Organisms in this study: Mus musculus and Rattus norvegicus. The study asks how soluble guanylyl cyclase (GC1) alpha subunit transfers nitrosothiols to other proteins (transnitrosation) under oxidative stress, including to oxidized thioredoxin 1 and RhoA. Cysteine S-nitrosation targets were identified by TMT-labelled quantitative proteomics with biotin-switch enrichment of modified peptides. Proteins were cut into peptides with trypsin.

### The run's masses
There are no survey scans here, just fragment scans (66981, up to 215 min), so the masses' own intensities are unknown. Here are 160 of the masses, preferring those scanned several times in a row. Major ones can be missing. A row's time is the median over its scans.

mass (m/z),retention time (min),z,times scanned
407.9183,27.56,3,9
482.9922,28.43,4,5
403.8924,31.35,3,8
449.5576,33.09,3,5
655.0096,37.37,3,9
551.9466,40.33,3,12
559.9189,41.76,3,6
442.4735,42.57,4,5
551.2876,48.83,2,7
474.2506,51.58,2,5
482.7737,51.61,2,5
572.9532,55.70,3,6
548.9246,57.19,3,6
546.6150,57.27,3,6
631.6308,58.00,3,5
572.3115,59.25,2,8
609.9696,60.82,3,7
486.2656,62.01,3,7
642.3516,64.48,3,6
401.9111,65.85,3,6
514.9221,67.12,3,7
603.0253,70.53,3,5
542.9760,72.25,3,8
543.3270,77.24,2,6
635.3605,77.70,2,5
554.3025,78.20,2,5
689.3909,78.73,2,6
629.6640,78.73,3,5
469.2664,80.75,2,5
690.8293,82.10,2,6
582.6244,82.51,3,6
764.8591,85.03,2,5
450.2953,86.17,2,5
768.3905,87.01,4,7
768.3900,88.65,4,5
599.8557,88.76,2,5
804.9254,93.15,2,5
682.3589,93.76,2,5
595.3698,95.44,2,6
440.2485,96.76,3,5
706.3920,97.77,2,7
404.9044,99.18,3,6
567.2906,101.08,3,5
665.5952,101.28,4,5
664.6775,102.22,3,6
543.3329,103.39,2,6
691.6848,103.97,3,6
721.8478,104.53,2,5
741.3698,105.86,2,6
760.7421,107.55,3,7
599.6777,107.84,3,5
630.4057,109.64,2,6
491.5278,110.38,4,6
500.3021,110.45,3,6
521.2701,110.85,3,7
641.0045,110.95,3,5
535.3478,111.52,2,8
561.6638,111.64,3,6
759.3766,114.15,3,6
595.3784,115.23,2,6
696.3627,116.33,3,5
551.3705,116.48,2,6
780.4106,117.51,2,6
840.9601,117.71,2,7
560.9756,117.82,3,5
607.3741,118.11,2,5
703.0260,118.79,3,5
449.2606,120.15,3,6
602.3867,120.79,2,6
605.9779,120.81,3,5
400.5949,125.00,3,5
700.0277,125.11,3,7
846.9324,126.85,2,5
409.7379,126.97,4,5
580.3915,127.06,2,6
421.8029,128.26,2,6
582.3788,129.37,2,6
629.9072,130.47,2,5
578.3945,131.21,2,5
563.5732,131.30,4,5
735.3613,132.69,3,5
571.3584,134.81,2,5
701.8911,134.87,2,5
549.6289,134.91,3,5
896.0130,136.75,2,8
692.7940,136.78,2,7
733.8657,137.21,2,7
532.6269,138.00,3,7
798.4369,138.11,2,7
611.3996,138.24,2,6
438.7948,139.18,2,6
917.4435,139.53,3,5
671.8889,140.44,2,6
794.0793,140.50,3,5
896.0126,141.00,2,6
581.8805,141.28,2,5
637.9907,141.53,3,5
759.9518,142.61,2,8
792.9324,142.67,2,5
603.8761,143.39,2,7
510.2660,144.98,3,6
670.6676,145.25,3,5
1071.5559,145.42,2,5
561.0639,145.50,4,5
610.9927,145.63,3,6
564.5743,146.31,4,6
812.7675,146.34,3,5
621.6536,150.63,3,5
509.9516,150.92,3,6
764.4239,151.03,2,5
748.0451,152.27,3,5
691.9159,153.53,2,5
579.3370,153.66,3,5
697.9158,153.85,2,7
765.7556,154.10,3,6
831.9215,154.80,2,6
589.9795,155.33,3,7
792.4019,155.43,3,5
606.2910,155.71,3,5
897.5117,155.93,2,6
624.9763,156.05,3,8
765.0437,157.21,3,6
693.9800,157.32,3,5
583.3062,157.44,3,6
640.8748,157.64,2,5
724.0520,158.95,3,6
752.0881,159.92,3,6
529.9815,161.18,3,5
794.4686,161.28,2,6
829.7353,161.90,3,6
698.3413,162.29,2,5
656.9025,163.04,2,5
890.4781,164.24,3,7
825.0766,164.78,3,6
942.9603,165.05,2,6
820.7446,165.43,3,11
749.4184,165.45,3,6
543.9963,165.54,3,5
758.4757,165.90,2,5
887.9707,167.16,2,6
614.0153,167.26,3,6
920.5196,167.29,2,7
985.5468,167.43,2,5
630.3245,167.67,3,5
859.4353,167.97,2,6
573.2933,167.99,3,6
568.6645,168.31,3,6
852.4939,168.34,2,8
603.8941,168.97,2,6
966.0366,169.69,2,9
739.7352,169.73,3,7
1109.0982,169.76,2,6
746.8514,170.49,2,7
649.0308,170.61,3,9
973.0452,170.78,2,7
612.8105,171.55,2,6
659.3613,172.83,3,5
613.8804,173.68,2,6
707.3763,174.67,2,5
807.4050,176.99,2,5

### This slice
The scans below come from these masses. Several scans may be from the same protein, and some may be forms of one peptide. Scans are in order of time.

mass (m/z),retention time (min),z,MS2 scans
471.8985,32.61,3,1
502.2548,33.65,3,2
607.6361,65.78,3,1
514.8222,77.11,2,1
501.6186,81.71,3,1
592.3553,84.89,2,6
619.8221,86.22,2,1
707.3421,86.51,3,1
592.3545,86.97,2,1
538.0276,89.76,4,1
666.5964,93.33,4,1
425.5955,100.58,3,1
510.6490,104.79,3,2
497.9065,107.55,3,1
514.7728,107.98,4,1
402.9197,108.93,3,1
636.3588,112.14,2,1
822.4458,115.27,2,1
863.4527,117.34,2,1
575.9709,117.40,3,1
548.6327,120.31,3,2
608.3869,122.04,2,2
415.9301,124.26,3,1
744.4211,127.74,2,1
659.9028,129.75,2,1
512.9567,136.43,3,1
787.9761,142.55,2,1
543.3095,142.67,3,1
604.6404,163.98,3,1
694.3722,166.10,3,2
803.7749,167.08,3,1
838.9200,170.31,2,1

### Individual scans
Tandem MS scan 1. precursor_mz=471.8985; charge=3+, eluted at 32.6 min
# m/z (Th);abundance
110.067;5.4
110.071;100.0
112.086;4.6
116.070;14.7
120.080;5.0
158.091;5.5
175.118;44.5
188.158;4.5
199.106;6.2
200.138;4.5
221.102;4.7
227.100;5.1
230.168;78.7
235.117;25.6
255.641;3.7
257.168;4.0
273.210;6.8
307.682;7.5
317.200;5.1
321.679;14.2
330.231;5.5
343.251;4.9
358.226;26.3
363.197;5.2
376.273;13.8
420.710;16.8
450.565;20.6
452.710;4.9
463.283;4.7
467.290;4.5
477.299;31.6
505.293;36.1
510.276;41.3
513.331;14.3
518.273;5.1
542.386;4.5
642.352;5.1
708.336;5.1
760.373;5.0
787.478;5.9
Top candidate: [TMT6plex]-AGFHM[Oxidation]DPHTR, probable
Marked peaks:
Imm-H: 110.071
Imm-R-NH3: 112.086
Imm-F: 120.080
y1-NH3+: 158.091
y1+: 175.118
intact tag: 230.168
int. PH: 235.117
y4++: 255.641
a1+: 273.210
b4++: 321.679
a2+: 330.231
b2+: 358.226
parent-CH4SO+++: 450.565
b6++: 452.710
a3+: 477.299
b3+: 505.293
y4+: 510.276
b4+: 642.352
y6-CH4SO+: 708.336

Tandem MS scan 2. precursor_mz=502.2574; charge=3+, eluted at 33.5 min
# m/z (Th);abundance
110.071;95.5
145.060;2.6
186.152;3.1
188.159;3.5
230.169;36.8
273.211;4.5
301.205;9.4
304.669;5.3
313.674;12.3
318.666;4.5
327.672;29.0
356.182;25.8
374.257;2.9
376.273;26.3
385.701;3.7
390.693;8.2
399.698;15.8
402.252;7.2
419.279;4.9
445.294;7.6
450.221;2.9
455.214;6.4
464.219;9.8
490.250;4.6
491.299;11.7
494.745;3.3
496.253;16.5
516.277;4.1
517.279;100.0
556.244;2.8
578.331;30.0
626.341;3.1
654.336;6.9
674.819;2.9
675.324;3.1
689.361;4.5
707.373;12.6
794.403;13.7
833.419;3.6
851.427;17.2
Top candidate: [TMT6plex]-ATDHGSESDK[TMT6plex], confident
Marked peaks:
Imm-H: 110.071
int. GS: 145.060
intact tag: 230.169
a1+: 273.211
b1+: 301.205
b4-H2O++: 318.666
b4++: 327.672
b5++: 356.182
a2+: 374.257
y1+: 376.273
b6-H2O++: 390.693
b6++: 399.698
b2+: 402.252
b7-H2O++: 455.214
b7++: 464.219
y2+: 491.299
y7++: 494.745
parent-H2O+++: 496.253
b3+: 517.279
b9-H2O++: 556.244
y3+: 578.331
a4+: 626.341
b4+: 654.336
y4-H2O+: 689.361
y4+: 707.373
y5+: 794.403
y6-H2O+: 833.419
y6+: 851.427

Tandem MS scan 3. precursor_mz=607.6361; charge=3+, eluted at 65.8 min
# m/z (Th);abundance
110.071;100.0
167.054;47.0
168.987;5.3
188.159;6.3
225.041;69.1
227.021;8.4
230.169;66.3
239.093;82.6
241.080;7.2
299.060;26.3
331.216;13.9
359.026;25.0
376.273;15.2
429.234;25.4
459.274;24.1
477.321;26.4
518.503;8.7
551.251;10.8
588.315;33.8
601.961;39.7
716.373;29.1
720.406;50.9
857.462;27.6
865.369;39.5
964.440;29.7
Top candidate: [TMT6plex]-TQEQC[Methylthio]VHNETK[TMT6plex], confident
Marked peaks:
Imm-H: 110.071
intact tag: 230.169
b1+: 331.216
y1+: 376.273
y5++: 429.234
b2+: 459.274
y2+: 477.321
b7++: 551.251
b3+: 588.315
parent-NH3+++: 601.961
b4+: 716.373
y4+: 720.406
y5+: 857.462
b5+: 865.369
b6+: 964.440

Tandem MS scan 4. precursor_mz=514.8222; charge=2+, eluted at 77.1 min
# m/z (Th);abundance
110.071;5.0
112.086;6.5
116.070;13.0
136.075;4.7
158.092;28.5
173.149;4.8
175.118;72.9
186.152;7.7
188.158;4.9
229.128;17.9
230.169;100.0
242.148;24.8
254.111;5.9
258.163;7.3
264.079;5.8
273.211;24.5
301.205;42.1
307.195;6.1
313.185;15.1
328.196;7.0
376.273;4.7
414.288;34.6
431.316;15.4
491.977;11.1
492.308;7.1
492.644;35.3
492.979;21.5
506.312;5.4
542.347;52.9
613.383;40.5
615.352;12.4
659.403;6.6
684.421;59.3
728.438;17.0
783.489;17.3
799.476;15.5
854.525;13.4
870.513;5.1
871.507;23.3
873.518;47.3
Top candidate: [TMT6plex]-ALQAAVAR, confident
Marked peaks:
Imm-R-NH3: 112.086
y1-NH3+: 158.092
y1+: 175.118
y2-NH3+: 229.128
intact tag: 230.169
int. LQ: 242.148
a1+: 273.211
b1+: 301.205
int. LQA: 313.185
y3-NH3+: 328.196
b2+: 414.288
parent-NH3++: 506.312
b3+: 542.347
b4+: 613.383
y6+: 615.352
b5+: 684.421
y7+: 728.438
b6+: 783.489
b7+: 854.525

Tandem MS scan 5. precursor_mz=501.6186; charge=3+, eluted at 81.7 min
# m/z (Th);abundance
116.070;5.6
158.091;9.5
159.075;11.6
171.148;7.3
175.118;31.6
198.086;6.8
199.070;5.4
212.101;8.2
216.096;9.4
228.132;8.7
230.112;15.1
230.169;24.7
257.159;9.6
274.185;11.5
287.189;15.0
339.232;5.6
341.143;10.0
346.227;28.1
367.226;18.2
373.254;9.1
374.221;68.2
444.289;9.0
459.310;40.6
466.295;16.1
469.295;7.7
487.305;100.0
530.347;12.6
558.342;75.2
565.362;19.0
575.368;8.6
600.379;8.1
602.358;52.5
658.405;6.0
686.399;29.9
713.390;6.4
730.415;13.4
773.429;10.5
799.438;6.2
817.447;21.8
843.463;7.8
Top candidate: [TMT6plex]-GSLAQSQTGAVVR, confident
Marked peaks:
y1-NH3+: 158.091
int. TG: 159.075
y1+: 175.118
int. QS-H2O: 198.086
int. QT-H2O: 212.101
int. QS: 216.096
int. GAV: 228.132
int. QT: 230.112
intact tag: 230.169
y2-NH3+: 257.159
y2+: 274.185
b1+: 287.189
a2+: 346.227
y3+: 373.254
b2+: 374.221
y4+: 444.289
a3+: 459.310
b3-H2O+: 469.295
b3+: 487.305
a4+: 530.347
b4+: 558.342
y6+: 602.358
a5+: 658.405
b5+: 686.399
y7-NH3+: 713.390
y7+: 730.415
b6+: 773.429
y8-H2O+: 799.438
y8+: 817.447

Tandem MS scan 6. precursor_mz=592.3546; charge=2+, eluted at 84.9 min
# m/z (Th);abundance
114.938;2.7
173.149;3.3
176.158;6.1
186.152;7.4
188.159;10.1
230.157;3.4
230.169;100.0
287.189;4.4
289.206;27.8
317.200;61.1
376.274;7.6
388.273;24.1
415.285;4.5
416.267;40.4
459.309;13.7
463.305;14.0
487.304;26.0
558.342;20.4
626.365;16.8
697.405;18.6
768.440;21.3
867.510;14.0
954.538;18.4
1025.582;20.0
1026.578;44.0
Top candidate: [TMT6plex]-SVAAYSK[TMT6plex], confident
Marked peaks:
intact tag: 230.169
a1+: 289.206
b1+: 317.200
y1+: 376.274
a2+: 388.273
b2+: 416.267
a3+: 459.309
y2+: 463.305
b3+: 487.304
b4+: 558.342
y3+: 626.365
y4+: 697.405
y5+: 768.440
y6+: 867.510

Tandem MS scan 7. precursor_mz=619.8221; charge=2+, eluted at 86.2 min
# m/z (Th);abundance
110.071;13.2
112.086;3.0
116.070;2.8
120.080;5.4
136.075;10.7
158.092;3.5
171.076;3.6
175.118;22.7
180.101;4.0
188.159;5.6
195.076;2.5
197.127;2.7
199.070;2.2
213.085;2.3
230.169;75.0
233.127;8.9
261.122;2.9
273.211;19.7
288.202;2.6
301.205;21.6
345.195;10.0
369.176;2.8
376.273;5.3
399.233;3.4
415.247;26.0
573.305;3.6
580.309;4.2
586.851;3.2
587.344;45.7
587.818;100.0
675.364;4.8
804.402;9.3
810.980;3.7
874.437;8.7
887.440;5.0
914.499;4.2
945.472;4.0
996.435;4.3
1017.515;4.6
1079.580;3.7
Top candidate: [TMT6plex]-ANPYEM[Oxidation]IR, confident
Marked peaks:
Imm-R-NH3: 112.086
Imm-Y: 136.075
y1-NH3+: 158.092
y1+: 175.118
intact tag: 230.169
a1+: 273.211
y2+: 288.202
b1+: 301.205
b2+: 415.247
parent-CH4SO++: 587.818
b4+: 675.364
b5+: 804.402
y7-CH4SO+: 874.437
b6-CH4SO+: 887.440

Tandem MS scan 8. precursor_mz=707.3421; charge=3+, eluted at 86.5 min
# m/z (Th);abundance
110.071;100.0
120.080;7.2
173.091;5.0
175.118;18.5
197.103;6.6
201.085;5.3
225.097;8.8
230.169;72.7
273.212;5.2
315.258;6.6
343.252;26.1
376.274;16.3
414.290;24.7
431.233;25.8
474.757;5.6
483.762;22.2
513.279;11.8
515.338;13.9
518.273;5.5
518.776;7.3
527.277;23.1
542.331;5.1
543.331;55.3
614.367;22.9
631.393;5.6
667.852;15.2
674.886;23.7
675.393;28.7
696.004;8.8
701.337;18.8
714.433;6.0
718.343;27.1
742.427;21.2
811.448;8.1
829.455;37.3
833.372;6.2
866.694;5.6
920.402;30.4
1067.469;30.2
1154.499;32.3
Top candidate: [TMT6plex]-LAEAQSHSFSDSAEAGQR, confident
Marked peaks:
Imm-H: 110.071
Imm-F: 120.080
int. AE-CO: 173.091
y1+: 175.118
int. SH-CO: 197.103
int. AE: 201.085
int. SH: 225.097
intact tag: 230.169
a1+: 315.258
b1+: 343.252
b2+: 414.290
y4+: 431.233
b7-H2O++: 474.757
b7++: 483.762
a3+: 515.338
b8-H2O++: 518.273
b8++: 527.277
b3+: 543.331
b4+: 614.367
parent-H2O+++: 701.337
a5+: 714.433
y7+: 718.343
b5+: 742.427
b6-H2O+: 811.448
b6+: 829.455
y8+: 833.372
y9+: 920.402
y10+: 1067.469
y11+: 1154.499

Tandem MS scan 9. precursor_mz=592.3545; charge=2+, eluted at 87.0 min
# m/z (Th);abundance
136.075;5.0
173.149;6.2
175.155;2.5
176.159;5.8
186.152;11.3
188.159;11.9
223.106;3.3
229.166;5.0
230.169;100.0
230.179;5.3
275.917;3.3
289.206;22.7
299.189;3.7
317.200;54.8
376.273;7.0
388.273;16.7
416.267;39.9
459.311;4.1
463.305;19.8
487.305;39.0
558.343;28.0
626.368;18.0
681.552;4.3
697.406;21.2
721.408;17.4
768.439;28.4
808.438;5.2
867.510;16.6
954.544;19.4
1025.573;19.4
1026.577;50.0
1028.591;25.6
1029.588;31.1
Same precursor as scan 6, but 2 min later. The peaks in common include that scan's b3+, b4+, y1+, y2+, y3+, y4+, y5+ and y6+.
Top candidate: [TMT6plex]-SVAAYSK[TMT6plex], confident
Marked peaks:
Imm-Y: 136.075
intact tag: 230.169
a1+: 289.206
b1+: 317.200
y1+: 376.273
a2+: 388.273
b2+: 416.267
a3+: 459.311
y2+: 463.305
b3+: 487.305
b4+: 558.343
y3+: 626.368
y4+: 697.406
b5+: 721.408
y5+: 768.439
b6+: 808.438
y6+: 867.510

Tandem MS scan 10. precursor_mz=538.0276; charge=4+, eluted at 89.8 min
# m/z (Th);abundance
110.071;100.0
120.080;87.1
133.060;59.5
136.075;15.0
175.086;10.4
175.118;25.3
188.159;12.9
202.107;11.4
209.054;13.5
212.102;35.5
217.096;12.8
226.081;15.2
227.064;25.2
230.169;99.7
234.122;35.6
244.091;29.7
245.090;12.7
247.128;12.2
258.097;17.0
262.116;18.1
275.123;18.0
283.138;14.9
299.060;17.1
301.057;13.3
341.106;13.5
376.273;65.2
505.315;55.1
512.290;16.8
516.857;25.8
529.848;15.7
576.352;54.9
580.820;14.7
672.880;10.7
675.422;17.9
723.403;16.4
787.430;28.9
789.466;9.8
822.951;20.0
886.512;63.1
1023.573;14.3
Top candidate: DQNFAGATAIHHPNVAEK[TMT6plex], confident
Marked peaks:
Imm-H: 110.071
Imm-F: 120.080
int. PN: 212.102
b2-H2O+: 226.081
b2-NH3+: 227.064
intact tag: 230.169
int. NF-CO: 234.122
b2+: 244.091
int. HH-CO: 247.128
int. NF: 262.116
int. HH: 275.123
b3-NH3+: 341.106
y1+: 376.273
y2+: 505.315
y7++: 512.290
y3+: 576.352
y8++: 580.820
y10++: 672.880
y4+: 675.422
y11++: 723.403
y13++: 787.430
y5+: 789.466
y14++: 822.951
y6+: 886.512
y7+: 1023.573

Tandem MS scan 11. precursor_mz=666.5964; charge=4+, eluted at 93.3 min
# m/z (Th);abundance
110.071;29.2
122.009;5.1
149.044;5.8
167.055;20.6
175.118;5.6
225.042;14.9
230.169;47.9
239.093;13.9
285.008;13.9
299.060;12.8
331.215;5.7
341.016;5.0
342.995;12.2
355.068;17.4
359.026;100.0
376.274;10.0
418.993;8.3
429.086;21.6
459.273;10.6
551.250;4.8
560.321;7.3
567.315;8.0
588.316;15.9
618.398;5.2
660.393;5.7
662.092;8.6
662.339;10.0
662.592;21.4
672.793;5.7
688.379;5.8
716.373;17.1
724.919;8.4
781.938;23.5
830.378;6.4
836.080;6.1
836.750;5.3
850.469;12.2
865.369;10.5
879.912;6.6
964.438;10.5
Relative to scan 3, the neutral mass is about 842.47 Da heavier. The peaks in common include that scan's b1+, b2+, b3+, b4+, b5+, b6+, b7++ and y1+. Moved by the same mass, divided by the ion's charge: that scan's y5++ to 850.469 (y10++ here).
Top candidate: [TMT6plex]-TQEQC[Methylthio]VHNETK[TMT6plex]NELEK[TMT6plex], confident
Marked peaks:
Imm-H: 110.071
intact tag: 230.169
b1+: 331.215
y1+: 376.274
b2+: 459.273
b7++: 551.250
a3+: 560.321
y10+++: 567.315
b3+: 588.316
y3+: 618.398
y7++: 660.393
parent-H2O++++: 662.092
parent-NH3++++: 662.339
parent-NH3++++ iso1: 662.592
b9++: 672.793
a4+: 688.379
b4+: 716.373
y8++: 724.919
y9++: 781.938
y10++: 850.469
b5+: 865.369
b6+: 964.438

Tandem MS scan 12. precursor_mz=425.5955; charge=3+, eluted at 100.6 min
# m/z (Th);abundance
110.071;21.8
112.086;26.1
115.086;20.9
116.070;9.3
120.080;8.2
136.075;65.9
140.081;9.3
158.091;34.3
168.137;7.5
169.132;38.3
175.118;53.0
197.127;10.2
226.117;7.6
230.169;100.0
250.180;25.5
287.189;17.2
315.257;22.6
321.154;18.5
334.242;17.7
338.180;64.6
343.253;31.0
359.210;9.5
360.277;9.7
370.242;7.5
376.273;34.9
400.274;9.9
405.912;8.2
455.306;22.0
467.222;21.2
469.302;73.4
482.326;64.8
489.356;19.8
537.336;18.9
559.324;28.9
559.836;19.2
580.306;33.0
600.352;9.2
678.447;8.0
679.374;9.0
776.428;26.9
Top candidate: [TMT6plex]-IRPVLEYR, confident
Marked peaks:
Imm-R-NH3: 112.086
Imm-Y: 136.075
y1-NH3+: 158.091
int. PV-CO: 169.132
y1+: 175.118
int. PV: 197.127
intact tag: 230.169
b2++: 250.180
a1+: 315.257
y2-NH3+: 321.154
y2+: 338.180
b1+: 343.253
y3+: 467.222
b6++: 469.302
b2-NH3+: 482.326
y4+: 580.306
b4-NH3+: 678.447
y5+: 679.374
y6+: 776.428

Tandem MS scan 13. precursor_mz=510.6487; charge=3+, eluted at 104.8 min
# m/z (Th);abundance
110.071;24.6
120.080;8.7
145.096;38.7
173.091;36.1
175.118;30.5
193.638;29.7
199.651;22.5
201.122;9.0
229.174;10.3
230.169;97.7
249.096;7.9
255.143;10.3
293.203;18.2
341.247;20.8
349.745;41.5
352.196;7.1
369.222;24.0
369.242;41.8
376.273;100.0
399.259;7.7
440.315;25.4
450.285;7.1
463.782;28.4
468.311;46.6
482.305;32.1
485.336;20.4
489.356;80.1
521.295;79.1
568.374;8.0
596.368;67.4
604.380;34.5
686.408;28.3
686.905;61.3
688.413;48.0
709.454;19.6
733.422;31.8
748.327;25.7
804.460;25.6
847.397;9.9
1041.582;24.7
Top candidate: [TMT6plex]-RVQLAEDLK[TMT6plex], confident
Marked peaks:
b1++: 193.638
intact tag: 230.169
y1+: 376.273
b5++: 399.259
b6++: 463.782
b2-NH3+: 468.311
b2+: 485.336
y2+: 489.356
b7++: 521.295
b3-NH3+: 596.368
y3+: 604.380
b4-NH3+: 709.454
y4+: 733.422
y5+: 804.460
b7+: 1041.582

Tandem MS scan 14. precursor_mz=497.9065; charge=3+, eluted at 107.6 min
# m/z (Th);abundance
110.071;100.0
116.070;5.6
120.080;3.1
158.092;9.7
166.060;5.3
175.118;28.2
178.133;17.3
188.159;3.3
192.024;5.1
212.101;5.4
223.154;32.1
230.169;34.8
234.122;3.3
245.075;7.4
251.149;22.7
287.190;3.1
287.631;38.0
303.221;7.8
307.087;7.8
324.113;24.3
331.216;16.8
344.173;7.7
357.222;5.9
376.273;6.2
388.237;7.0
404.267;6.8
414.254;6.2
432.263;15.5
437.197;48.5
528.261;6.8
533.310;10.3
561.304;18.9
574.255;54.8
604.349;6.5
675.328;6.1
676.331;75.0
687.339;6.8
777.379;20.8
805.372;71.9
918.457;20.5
Top candidate: [TMT6plex]-TTEDEIHIC[Methylthio]R, likely; else [TMT6plex]-TTEDELHIC[Methylthio]R, unlikely
Marked peaks, assuming the first:
Imm-H: 110.071
y1-NH3+: 158.092
y1+: 175.118
int. IH-CO: 223.154
intact tag: 230.169
int. ED: 245.075
int. IH: 251.149
y4++: 287.631
a1+: 303.221
y2-NH3+: 307.087
y2+: 324.113
b1+: 331.216
y5++: 344.173
a2+: 404.267
b2-H2O+: 414.254
b2+: 432.263
y3+: 437.197
b7++: 528.261
a3+: 533.310
b3+: 561.304
y4+: 574.255
b4+: 676.331
y5+: 687.339
a5+: 777.379
b5+: 805.372
b6+: 918.457

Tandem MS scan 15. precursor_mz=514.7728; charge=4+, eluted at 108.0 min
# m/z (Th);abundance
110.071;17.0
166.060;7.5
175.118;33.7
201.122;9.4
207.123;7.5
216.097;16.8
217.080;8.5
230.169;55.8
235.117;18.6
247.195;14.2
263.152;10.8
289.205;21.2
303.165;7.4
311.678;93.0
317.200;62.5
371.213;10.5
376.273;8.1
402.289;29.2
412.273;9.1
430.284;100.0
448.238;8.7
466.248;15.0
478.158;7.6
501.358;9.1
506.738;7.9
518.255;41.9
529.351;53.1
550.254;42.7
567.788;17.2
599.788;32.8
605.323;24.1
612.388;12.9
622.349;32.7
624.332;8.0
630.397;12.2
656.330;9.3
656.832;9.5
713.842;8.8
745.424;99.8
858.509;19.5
Top candidate: [TMT6plex]-SIVTDLVSQM[Oxidation]DPHGRR, confident
Marked peaks:
Imm-H: 110.071
y1+: 175.118
int. VT: 201.122
int. PH-CO: 207.123
int. SQ: 216.097
int. TD: 217.080
intact tag: 230.169
int. PH: 235.117
y4++: 263.152
a1+: 289.205
y5-NH3++: 303.165
y5++: 311.678
b1+: 317.200
y3-NH3+: 371.213
a2+: 402.289
b2-H2O+: 412.273
b2+: 430.284
int. PHGR: 448.238
int. SQM[Oxidation]D: 478.158
a3+: 501.358
y8++: 506.738
y9-CH4SO++: 518.255
b3+: 529.351
y9++: 550.254
y10-CH4SO++: 567.788
y10++: 599.788
y5-NH3+: 605.323
b4-H2O+: 612.388
y5+: 622.349
y11-CH4SO++: 624.332
b4+: 630.397
y11++: 656.330
y11++ iso1: 656.832
y12++: 713.842
b5+: 745.424
b6+: 858.509

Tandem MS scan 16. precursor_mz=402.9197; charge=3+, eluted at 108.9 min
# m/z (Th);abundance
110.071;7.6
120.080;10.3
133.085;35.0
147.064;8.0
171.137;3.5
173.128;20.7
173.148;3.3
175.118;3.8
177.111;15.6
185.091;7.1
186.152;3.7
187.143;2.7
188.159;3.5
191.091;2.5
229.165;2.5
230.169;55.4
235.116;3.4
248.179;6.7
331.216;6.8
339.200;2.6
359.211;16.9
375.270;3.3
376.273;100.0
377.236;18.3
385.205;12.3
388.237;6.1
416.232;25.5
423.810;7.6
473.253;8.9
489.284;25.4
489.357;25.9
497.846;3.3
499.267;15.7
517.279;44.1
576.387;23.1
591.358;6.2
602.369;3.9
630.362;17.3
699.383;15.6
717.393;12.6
Top candidate: [TMT6plex]-EGTLSIK[TMT6plex] via the M+1 peak, confident
Marked peaks:
intact tag: 230.169
a1+: 331.216
b1+: 359.211
y1+: 376.273
a2+: 388.237
b2+: 416.232
a3+: 489.284
y2+: 489.357
b3-H2O+: 499.267
b3+: 517.279
y3+: 576.387
a4+: 602.369
b4+: 630.362
b5-H2O+: 699.383
b5+: 717.393

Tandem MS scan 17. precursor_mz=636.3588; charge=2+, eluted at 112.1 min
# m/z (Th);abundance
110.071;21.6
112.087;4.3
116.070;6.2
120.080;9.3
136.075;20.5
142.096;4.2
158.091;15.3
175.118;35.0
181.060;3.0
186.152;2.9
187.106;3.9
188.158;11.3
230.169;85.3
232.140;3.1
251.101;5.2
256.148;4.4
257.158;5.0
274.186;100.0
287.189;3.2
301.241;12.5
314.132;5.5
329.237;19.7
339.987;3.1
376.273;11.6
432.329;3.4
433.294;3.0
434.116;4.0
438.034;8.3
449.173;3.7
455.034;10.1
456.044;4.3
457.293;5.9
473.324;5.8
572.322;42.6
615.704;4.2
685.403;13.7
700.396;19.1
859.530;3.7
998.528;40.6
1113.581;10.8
Top candidate: [TMT6plex]-VQDLPTDVR, confident
Marked peaks:
Imm-R-NH3: 112.087
y1-NH3+: 158.091
y1+: 175.118
intact tag: 230.169
y2-NH3+: 257.158
y2+: 274.186
a1+: 301.241
int. PTD: 314.132
b1+: 329.237
b2+: 457.293
b3+: 572.322
b4+: 685.403
y6+: 700.396
b7+: 998.528

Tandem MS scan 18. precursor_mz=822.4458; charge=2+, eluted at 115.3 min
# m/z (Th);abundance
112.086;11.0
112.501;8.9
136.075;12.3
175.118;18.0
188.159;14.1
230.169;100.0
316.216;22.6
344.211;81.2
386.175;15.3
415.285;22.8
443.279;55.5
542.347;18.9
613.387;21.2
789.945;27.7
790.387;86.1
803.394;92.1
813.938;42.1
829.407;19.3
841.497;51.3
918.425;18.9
Top candidate: [TMT6plex]-NVVALDTEVANNR, confident
Marked peaks:
Imm-R-NH3: 112.086
y1+: 175.118
intact tag: 230.169
a1+: 316.216
b1+: 344.211
y3-NH3+: 386.175
a2+: 415.285
b2+: 443.279
b3+: 542.347
b4+: 613.387
y7+: 803.394
parent-NH3++: 813.938
b6+: 841.497
y8+: 918.425

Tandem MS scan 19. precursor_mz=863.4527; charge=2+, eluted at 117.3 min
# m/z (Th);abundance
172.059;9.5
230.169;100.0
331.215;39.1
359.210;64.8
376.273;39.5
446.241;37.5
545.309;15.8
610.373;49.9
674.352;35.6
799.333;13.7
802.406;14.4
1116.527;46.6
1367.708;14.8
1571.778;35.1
Top candidate: [TMT6plex]-ESVEQQADSFK[TMT6plex], confident
Marked peaks:
intact tag: 230.169
a1+: 331.215
b1+: 359.210
y1+: 376.273
b2+: 446.241
b3+: 545.309
y3+: 610.373
b4+: 674.352
b5+: 802.406
b8+: 1116.527

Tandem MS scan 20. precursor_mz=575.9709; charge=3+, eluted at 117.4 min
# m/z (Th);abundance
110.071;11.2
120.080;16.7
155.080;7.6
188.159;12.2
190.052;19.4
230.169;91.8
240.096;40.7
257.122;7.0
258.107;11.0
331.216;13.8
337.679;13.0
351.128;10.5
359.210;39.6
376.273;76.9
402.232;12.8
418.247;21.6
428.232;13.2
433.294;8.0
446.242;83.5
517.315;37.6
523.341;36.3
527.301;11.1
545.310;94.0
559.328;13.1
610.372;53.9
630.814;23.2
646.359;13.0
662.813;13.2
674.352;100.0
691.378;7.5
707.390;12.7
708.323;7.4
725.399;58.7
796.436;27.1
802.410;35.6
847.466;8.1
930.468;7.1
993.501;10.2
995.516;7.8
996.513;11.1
Same neutral mass as scan 19, at another charge and at about the same time. Shared peaks include scan 19's b1+, b2+, b3+, b4+, b5+, y1+ and y3+.
Top candidate: [TMT6plex]-ESVEQQADSFK[TMT6plex], confident
Marked peaks:
Imm-F: 120.080
intact tag: 230.169
int. EQ-H2O: 240.096
int. QQ: 257.122
int. EQ: 258.107
a1+: 331.216
b1+: 359.210
y1+: 376.273
a2+: 418.247
b2-H2O+: 428.232
b2+: 446.242
a3+: 517.315
y2+: 523.341
b3-H2O+: 527.301
b3+: 545.310
y3+: 610.372
a4+: 646.359
b4+: 674.352
y4-H2O+: 707.390
y4+: 725.399
y5+: 796.436
b5+: 802.410
b6+: 930.468

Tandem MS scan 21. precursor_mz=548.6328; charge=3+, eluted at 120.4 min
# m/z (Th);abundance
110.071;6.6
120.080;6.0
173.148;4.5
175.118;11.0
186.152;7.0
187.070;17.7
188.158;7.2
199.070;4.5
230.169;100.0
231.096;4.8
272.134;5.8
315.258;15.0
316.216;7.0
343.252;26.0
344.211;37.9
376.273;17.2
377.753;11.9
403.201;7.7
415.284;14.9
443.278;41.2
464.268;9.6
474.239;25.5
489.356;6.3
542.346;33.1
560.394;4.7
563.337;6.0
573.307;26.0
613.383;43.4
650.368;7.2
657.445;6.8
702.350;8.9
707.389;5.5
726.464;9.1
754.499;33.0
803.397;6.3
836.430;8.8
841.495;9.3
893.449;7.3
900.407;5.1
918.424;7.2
Same neutral mass as scan 18, in a different charge state, but 5 min later. Shared peaks include that scan's b1+, b2+, b3+, b4+, b6+, y1+, y7+ and y8+.
Top candidate: [TMT6plex]-NVVALDTEVANNR, confident
Marked peaks:
y1+: 175.118
intact tag: 230.169
int. TE: 231.096
y2-NH3+: 272.134
a1+: 316.216
b1+: 344.211
y3+: 403.201
a2+: 415.284
b2+: 443.278
y4+: 474.239
b3+: 542.346
y5+: 573.307
b4+: 613.383
y6+: 702.350
b5+: 726.464
y7+: 803.397
b6+: 841.495
y8-H2O+: 900.407
y8+: 918.424

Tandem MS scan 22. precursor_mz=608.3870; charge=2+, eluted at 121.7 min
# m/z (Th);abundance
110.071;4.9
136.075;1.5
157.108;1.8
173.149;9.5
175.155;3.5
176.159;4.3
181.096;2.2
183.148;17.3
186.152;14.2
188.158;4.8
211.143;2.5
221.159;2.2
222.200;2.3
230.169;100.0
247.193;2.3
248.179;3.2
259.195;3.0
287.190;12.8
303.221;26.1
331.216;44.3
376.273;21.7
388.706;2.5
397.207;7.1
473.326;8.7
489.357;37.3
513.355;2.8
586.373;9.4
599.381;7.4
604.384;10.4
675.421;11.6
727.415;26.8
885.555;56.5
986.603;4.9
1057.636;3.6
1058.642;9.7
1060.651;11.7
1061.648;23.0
Top candidate: [TMT6plex]-TPIADLK[TMT6plex], likely
Marked peaks:
int. PI-CO: 183.148
int. PI: 211.143
intact tag: 230.169
a1+: 303.221
b1+: 331.216
y1+: 376.273
int. PIAD: 397.207
y2+: 489.357
a3+: 513.355
y3-H2O+: 586.373
parent-H2O++: 599.381
y3+: 604.384
y4+: 675.421
b5+: 727.415
y6+: 885.555

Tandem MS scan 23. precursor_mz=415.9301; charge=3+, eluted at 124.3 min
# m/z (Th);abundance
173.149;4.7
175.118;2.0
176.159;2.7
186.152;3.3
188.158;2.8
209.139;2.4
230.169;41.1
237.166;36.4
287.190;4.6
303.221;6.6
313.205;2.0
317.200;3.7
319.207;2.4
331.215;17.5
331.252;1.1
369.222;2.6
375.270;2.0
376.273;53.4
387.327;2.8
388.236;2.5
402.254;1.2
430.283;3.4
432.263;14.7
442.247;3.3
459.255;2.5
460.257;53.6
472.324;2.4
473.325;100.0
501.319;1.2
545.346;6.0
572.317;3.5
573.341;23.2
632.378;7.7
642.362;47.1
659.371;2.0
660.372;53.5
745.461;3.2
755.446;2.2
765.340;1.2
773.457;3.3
Top candidate: [TMT6plex]-TELSIPK[TMT6plex], probable
Marked peaks:
intact tag: 230.169
y2++: 237.166
a1+: 303.221
b1+: 331.215
y1+: 376.273
a2+: 432.263
b2-H2O+: 442.247
b2+: 460.257
y2+: 473.325
a3+: 545.346
b3+: 573.341
a4+: 632.378
b4-H2O+: 642.362
b4+: 660.372
a5+: 745.461
b5-H2O+: 755.446
b5+: 773.457

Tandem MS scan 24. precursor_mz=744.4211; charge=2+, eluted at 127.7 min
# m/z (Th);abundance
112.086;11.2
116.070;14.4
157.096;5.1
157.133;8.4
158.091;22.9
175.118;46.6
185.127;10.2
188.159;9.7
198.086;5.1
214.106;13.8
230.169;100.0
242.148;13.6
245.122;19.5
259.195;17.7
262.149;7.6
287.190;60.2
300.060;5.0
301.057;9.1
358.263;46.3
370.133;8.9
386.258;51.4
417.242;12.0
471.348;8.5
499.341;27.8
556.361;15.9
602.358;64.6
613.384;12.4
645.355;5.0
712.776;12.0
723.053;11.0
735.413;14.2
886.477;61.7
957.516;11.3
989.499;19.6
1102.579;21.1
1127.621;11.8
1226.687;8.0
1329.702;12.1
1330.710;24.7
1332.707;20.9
Top candidate: [TMT6plex]-GVLGGTGDALGVSR, confident
Marked peaks:
Imm-R-NH3: 112.086
int. GV: 157.096
int. AL-CO: 157.133
y1-NH3+: 158.091
y1+: 175.118
int. AL: 185.127
intact tag: 230.169
int. ALG: 242.148
y2-NH3+: 245.122
a1+: 259.195
y2+: 262.149
b1+: 287.190
a2+: 358.263
b2+: 386.258
a3+: 471.348
b3+: 499.341
b4+: 556.361
y6+: 602.358
b5+: 613.384
parent-H2O++: 735.413
b8+: 886.477
b9+: 957.516
y11+: 989.499
y12+: 1102.579
b11+: 1127.621
b12+: 1226.687

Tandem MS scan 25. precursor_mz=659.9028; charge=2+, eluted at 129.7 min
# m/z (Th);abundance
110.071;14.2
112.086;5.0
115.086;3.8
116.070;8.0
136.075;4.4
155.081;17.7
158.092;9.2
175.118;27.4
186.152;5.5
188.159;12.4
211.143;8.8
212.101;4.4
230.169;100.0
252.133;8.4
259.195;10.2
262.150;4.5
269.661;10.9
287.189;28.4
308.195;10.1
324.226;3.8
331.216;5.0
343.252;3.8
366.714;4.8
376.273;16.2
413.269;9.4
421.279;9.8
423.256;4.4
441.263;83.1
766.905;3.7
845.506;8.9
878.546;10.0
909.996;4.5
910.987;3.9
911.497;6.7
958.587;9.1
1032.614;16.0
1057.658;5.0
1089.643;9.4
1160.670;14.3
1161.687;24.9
Top candidate: [TMT6plex]-GPGPPPLLVSR, confident
Marked peaks:
Imm-R-NH3: 112.086
int. PG: 155.081
y1-NH3+: 158.092
y1+: 175.118
int. PL: 211.143
intact tag: 230.169
int. PGP: 252.133
a1+: 259.195
y2+: 262.150
b1+: 287.189
int. PPL: 308.195
int. PLL: 324.226
a3+: 413.269
int. PPLL: 421.279
b3-H2O+: 423.256
b3+: 441.263
b7+: 845.506
y8+: 878.546
b8+: 958.587
y10+: 1032.614
b9+: 1057.658

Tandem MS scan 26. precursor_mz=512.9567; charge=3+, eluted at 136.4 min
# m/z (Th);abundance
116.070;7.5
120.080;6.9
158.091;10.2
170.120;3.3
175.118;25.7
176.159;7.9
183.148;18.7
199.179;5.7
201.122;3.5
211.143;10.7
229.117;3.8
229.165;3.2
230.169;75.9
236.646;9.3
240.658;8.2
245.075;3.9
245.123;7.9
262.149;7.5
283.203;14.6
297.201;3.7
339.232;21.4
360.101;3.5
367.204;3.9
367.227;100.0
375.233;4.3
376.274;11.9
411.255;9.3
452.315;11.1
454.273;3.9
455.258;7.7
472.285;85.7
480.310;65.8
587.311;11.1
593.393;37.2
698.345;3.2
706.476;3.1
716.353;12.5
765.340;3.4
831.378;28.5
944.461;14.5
Top candidate: [TMT6plex]-HLLLDEDPLSR, confident
Marked peaks:
y1-NH3+: 158.091
y1+: 175.118
int. PL-CO: 183.148
int. LS: 201.122
int. PL: 211.143
int. LD: 229.117
intact tag: 230.169
y4++: 236.646
b2++: 240.658
int. DE: 245.075
y2-NH3+: 245.123
y2+: 262.149
b3++: 297.201
a1+: 339.232
int. DED: 360.101
b1+: 367.227
y3+: 375.233
b5++: 411.255
a2+: 452.315
y4-H2O+: 454.273
y4-NH3+: 455.258
y4+: 472.285
b2+: 480.310
y5+: 587.311
b3+: 593.393
y6-H2O+: 698.345
b4+: 706.476
y6+: 716.353
y7+: 831.378
y8+: 944.461

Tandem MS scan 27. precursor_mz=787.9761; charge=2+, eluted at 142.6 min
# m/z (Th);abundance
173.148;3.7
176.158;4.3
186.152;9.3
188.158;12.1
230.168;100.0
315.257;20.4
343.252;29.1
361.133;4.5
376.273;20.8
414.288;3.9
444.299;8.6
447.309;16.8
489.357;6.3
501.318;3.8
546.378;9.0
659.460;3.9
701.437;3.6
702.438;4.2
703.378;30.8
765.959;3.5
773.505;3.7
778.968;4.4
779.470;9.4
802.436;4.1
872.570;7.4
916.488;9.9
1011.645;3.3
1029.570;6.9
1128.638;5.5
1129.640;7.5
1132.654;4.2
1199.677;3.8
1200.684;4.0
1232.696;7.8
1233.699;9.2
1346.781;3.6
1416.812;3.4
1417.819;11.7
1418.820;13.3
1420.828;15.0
Top candidate: [TMT6plex]-LTGSDVNLVAK[TMT6plex], confident
Marked peaks:
intact tag: 230.168
a1+: 315.257
b1+: 343.252
int. TGSD: 361.133
y1+: 376.273
b2+: 444.299
y2+: 447.309
b3+: 501.318
y3+: 546.378
y4+: 659.460
b5+: 703.378
y5+: 773.505
parent-H2O++: 778.968
y6+: 872.570
b7+: 916.488
b8+: 1029.570
b9+: 1128.638
b9+ iso1: 1129.640
b10+: 1199.677
b10+ iso1: 1200.684
y10+: 1232.696
y10+ iso1: 1233.699

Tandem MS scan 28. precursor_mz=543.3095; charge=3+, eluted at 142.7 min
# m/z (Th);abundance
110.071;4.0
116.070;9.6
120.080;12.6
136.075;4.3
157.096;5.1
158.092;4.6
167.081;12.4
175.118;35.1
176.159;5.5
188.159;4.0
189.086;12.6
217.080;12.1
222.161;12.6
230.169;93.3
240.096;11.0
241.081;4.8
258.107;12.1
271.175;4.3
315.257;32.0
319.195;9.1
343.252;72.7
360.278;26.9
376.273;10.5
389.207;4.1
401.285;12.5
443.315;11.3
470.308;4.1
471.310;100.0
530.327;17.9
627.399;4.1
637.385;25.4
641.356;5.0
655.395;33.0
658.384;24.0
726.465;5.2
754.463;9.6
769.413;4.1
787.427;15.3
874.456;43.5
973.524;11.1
Top candidate: [TMT6plex]-LQPSVSEQELLR, confident
Marked peaks:
y1-NH3+: 158.092
y1+: 175.118
int. SE-CO: 189.086
int. SE: 217.080
intact tag: 230.169
int. EQ-H2O: 240.096
int. EQ: 258.107
y2-NH3+: 271.175
a1+: 315.257
b1+: 343.252
y3+: 401.285
a2+: 443.315
b2+: 471.310
y4+: 530.327
a4+: 627.399
b4-H2O+: 637.385
y5-NH3+: 641.356
b4+: 655.395
y5+: 658.384
a5+: 726.465
b5+: 754.463
y6-H2O+: 769.413
y6+: 787.427
y7+: 874.456
y8+: 973.524

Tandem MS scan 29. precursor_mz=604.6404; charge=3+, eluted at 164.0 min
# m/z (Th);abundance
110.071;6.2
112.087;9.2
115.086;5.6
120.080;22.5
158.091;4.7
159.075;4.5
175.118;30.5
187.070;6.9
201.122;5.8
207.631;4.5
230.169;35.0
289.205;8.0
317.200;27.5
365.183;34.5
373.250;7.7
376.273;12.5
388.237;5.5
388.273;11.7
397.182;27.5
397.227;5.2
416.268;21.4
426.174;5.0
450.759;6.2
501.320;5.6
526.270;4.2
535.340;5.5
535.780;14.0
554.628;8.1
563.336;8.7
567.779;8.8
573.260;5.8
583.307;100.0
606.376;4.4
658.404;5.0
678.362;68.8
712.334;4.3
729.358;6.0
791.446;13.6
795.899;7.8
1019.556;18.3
Top candidate: [TMT6plex]-SVFDILDGEEM[Oxidation]RR, confident
Marked peaks:
Imm-R-NH3: 112.087
Imm-F: 120.080
y1-NH3+: 158.091
int. GE-CO: 159.075
y1+: 175.118
int. GE: 187.070
intact tag: 230.169
a1+: 289.205
b1+: 317.200
y6-CH4SO++: 365.183
a2+: 388.273
y6++: 397.182
b2+: 416.268
a3+: 535.340
y9-CH4SO++: 535.780
b3+: 563.336
y9++: 567.779
parent-CH4SO+++: 583.307
b4+: 678.362
y6-CH4SO+: 729.358
b5+: 791.446
b7+: 1019.556

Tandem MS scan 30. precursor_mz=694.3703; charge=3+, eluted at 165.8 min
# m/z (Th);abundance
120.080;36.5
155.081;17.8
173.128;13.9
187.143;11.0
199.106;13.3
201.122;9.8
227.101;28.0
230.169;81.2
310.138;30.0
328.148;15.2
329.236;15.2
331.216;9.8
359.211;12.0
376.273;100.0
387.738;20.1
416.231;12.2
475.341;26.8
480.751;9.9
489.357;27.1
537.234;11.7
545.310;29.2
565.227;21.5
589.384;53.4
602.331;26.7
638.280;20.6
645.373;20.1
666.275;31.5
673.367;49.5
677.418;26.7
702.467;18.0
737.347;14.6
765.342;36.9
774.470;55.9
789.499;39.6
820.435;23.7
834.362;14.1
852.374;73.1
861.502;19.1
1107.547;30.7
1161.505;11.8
Top candidate: [TMT6plex]-EGC[Methylthio]TVSPETISLNVK[TMT6plex], confident
Marked peaks:
int. TV-CO: 173.128
int. PE-CO: 199.106
int. TV: 201.122
int. PE: 227.101
intact tag: 230.169
int. PET-H2O: 310.138
int. PET: 328.148
a1+: 331.216
b1+: 359.211
y1+: 376.273
b2+: 416.231
y2+: 475.341
a3+: 537.234
b3+: 565.227
y3+: 589.384
a4+: 638.280
b4+: 666.275
y4+: 702.467
a5+: 737.347
b5+: 765.342
y5+: 789.499
b6-H2O+: 834.362
b6+: 852.374
b9-H2O+: 1161.505

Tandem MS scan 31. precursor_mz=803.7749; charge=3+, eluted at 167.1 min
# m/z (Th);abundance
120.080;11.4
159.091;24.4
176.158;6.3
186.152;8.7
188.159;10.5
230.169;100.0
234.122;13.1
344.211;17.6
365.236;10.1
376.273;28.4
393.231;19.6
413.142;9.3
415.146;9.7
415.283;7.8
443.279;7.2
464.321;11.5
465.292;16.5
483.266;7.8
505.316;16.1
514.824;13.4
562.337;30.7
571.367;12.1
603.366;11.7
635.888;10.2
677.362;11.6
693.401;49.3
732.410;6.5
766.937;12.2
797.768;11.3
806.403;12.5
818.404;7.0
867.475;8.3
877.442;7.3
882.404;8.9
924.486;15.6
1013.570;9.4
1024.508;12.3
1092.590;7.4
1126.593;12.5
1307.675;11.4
Top candidate: [TMT6plex]-NVK[TMT6plex]EVLEDFAEDGEK[TMT6plex], confident
Marked peaks:
Imm-F: 120.080
intact tag: 230.169
b1+: 344.211
y1+: 376.273
a2+: 415.283
b2+: 443.279
b4++: 465.292
y2+: 505.316
b5++: 514.824
y3+: 562.337
b6++: 571.367
b7++: 635.888
y4+: 677.362
b8++: 693.401
b9++: 766.937
parent-H2O+++: 797.768
y5+: 806.403
y6+: 877.442
b12++: 924.486
y7+: 1024.508

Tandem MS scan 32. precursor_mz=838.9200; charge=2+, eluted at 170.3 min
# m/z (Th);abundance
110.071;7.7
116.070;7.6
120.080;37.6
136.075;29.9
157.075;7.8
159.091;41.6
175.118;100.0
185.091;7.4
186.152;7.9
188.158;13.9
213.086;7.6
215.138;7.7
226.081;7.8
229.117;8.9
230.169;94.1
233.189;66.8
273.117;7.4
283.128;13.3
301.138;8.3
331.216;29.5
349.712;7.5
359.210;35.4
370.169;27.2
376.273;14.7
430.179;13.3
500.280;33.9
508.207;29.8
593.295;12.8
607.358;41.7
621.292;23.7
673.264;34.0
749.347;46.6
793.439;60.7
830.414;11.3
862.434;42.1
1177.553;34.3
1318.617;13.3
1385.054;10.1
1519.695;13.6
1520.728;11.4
Top candidate: [TMT6plex]-EC[Methylthio]LQLWEIPDR, confident
Marked peaks:
Imm-W: 159.091
y1+: 175.118
int. PD-CO: 185.091
int. PD: 213.086
intact tag: 230.169
y2-NH3+: 273.117
a1+: 331.216
b1+: 359.210
y3-NH3+: 370.169
y4+: 500.280
b2+: 508.207
a3+: 593.295
b3+: 621.292
b4+: 749.347
b5+: 862.434
b7+: 1177.553
y10+: 1318.617

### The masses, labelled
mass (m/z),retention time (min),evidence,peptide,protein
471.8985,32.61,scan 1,[TMT6plex]-AGFHM[Oxidation]DPHTR,Ldlr
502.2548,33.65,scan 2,[TMT6plex]-ATDHGSESDK[TMT6plex],Opa1
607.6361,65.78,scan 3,[TMT6plex]-TQEQC[Methylthio]VHNETK[TMT6plex],Opa1
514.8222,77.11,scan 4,[TMT6plex]-ALQAAVAR,Ttn
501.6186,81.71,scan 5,[TMT6plex]-GSLAQSQTGAVVR,"Lysyl endopeptidase (Q7M135) of Lysobacter enzymogenes, a contaminant"
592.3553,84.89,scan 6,[TMT6plex]-SVAAYSK[TMT6plex],"Lysyl endopeptidase (Q7M135) of Lysobacter enzymogenes, a contaminant"
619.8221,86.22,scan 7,[TMT6plex]-ANPYEM[Oxidation]IR,Cmtr1
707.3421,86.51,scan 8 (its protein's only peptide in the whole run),[TMT6plex]-LAEAQSHSFSDSAEAGQR,Zmat3 (rests on one peptide)
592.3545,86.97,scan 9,[TMT6plex]-SVAAYSK[TMT6plex],"Lysyl endopeptidase (Q7M135) of Lysobacter enzymogenes, a contaminant"
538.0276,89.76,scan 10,DQNFAGATAIHHPNVAEK[TMT6plex],"Lysyl endopeptidase (Q7M135) of Lysobacter enzymogenes, a contaminant"
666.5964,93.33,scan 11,[TMT6plex]-TQEQC[Methylthio]VHNETK[TMT6plex]NELEK[TMT6plex],Opa1
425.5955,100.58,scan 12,[TMT6plex]-IRPVLEYR,Cmtr1
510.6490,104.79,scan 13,[TMT6plex]-RVQLAEDLK[TMT6plex],Opa1
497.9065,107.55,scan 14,[TMT6plex]-TTEDEIHIC[Methylthio]R (I or L uncertain),Ldlr
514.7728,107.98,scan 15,[TMT6plex]-SIVTDLVSQM[Oxidation]DPHGRR,Opa1
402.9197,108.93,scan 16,[TMT6plex]-EGTLSIK[TMT6plex] via the M+1 peak,Ttn
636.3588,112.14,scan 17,[TMT6plex]-VQDLPTDVR,Pex6
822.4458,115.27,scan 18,[TMT6plex]-NVVALDTEVANNR,Ldlr
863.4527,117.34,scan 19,[TMT6plex]-ESVEQQADSFK[TMT6plex],Opa1
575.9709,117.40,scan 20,[TMT6plex]-ESVEQQADSFK[TMT6plex],Opa1
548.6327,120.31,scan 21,[TMT6plex]-NVVALDTEVANNR,Ldlr
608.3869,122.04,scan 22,[TMT6plex]-TPIADLK[TMT6plex] (uncertain),"Ttn, if the peptide is right"
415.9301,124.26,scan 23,[TMT6plex]-TELSIPK[TMT6plex],Ttn
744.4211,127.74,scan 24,[TMT6plex]-GVLGGTGDALGVSR,Pex6
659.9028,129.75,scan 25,[TMT6plex]-GPGPPPLLVSR,Pex6
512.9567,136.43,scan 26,[TMT6plex]-HLLLDEDPLSR,Pex6
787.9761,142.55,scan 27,[TMT6plex]-LTGSDVNLVAK[TMT6plex],Ldlr
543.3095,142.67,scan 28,[TMT6plex]-LQPSVSEQELLR,Pex6
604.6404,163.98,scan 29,[TMT6plex]-SVFDILDGEEM[Oxidation]RR,Cmtr1
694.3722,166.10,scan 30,[TMT6plex]-EGC[Methylthio]TVSPETISLNVK[TMT6plex],Opa1
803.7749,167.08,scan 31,[TMT6plex]-NVK[TMT6plex]EVLEDFAEDGEK[TMT6plex],Opa1
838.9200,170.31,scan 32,[TMT6plex]-EC[Methylthio]LQLWEIPDR,Cmtr1

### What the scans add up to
- Scans 1, 14, 18, 21 and 27: 4 peptides of Low-density lipoprotein receptor (Ldlr, P35952, Rattus norvegicus). These scans cover residues 382-391, 429-441, 634-644 and 850-859 of its 879 residues.
- Scans 2, 3, 11, 13, 15, 19, 20, 30 and 31: 8 peptides of Dynamin-like GTPase OPA1, mitochondrial (Opa1, Q2TA68, Rattus norvegicus). These scans cover residues 195-204, 373-387, 446-461, 558-568, 782-797, 909-923 and 932-940 of its 960 residues.
- Scans 4, 16 and 23: 3 peptides of Titin (Ttn, A2ASS6, Mus musculus). These scans cover residues 4066-4073, 17249-17255 and 21854-21860 of its 35213 residues. Scan 22 may belong here too.
- Scans 5, 6, 9 and 10: 3 peptides of Lysyl endopeptidase (Q7M135, Lysobacter enzymogenes), a common contaminant. These scans cover residues 24-30, 94-106 and 138-155 of its 269 residues.
- Scans 7, 12, 29 and 32: 4 peptides of Cap-specific mRNA (nucleoside-2'-O-)-methyltransferase 1 (Cmtr1, Q5U2Z5, Rattus norvegicus). These scans cover residues 203-215, 220-227, 533-543 and 584-591 of its 837 residues.
- Scans 17, 24, 25, 26 and 28: 5 peptides of Peroxisomal ATPase PEX6 (Pex6, P54777, Rattus norvegicus). These scans cover residues 68-78, 196-209, 553-563, 576-584 and 956-967 of its 978 residues.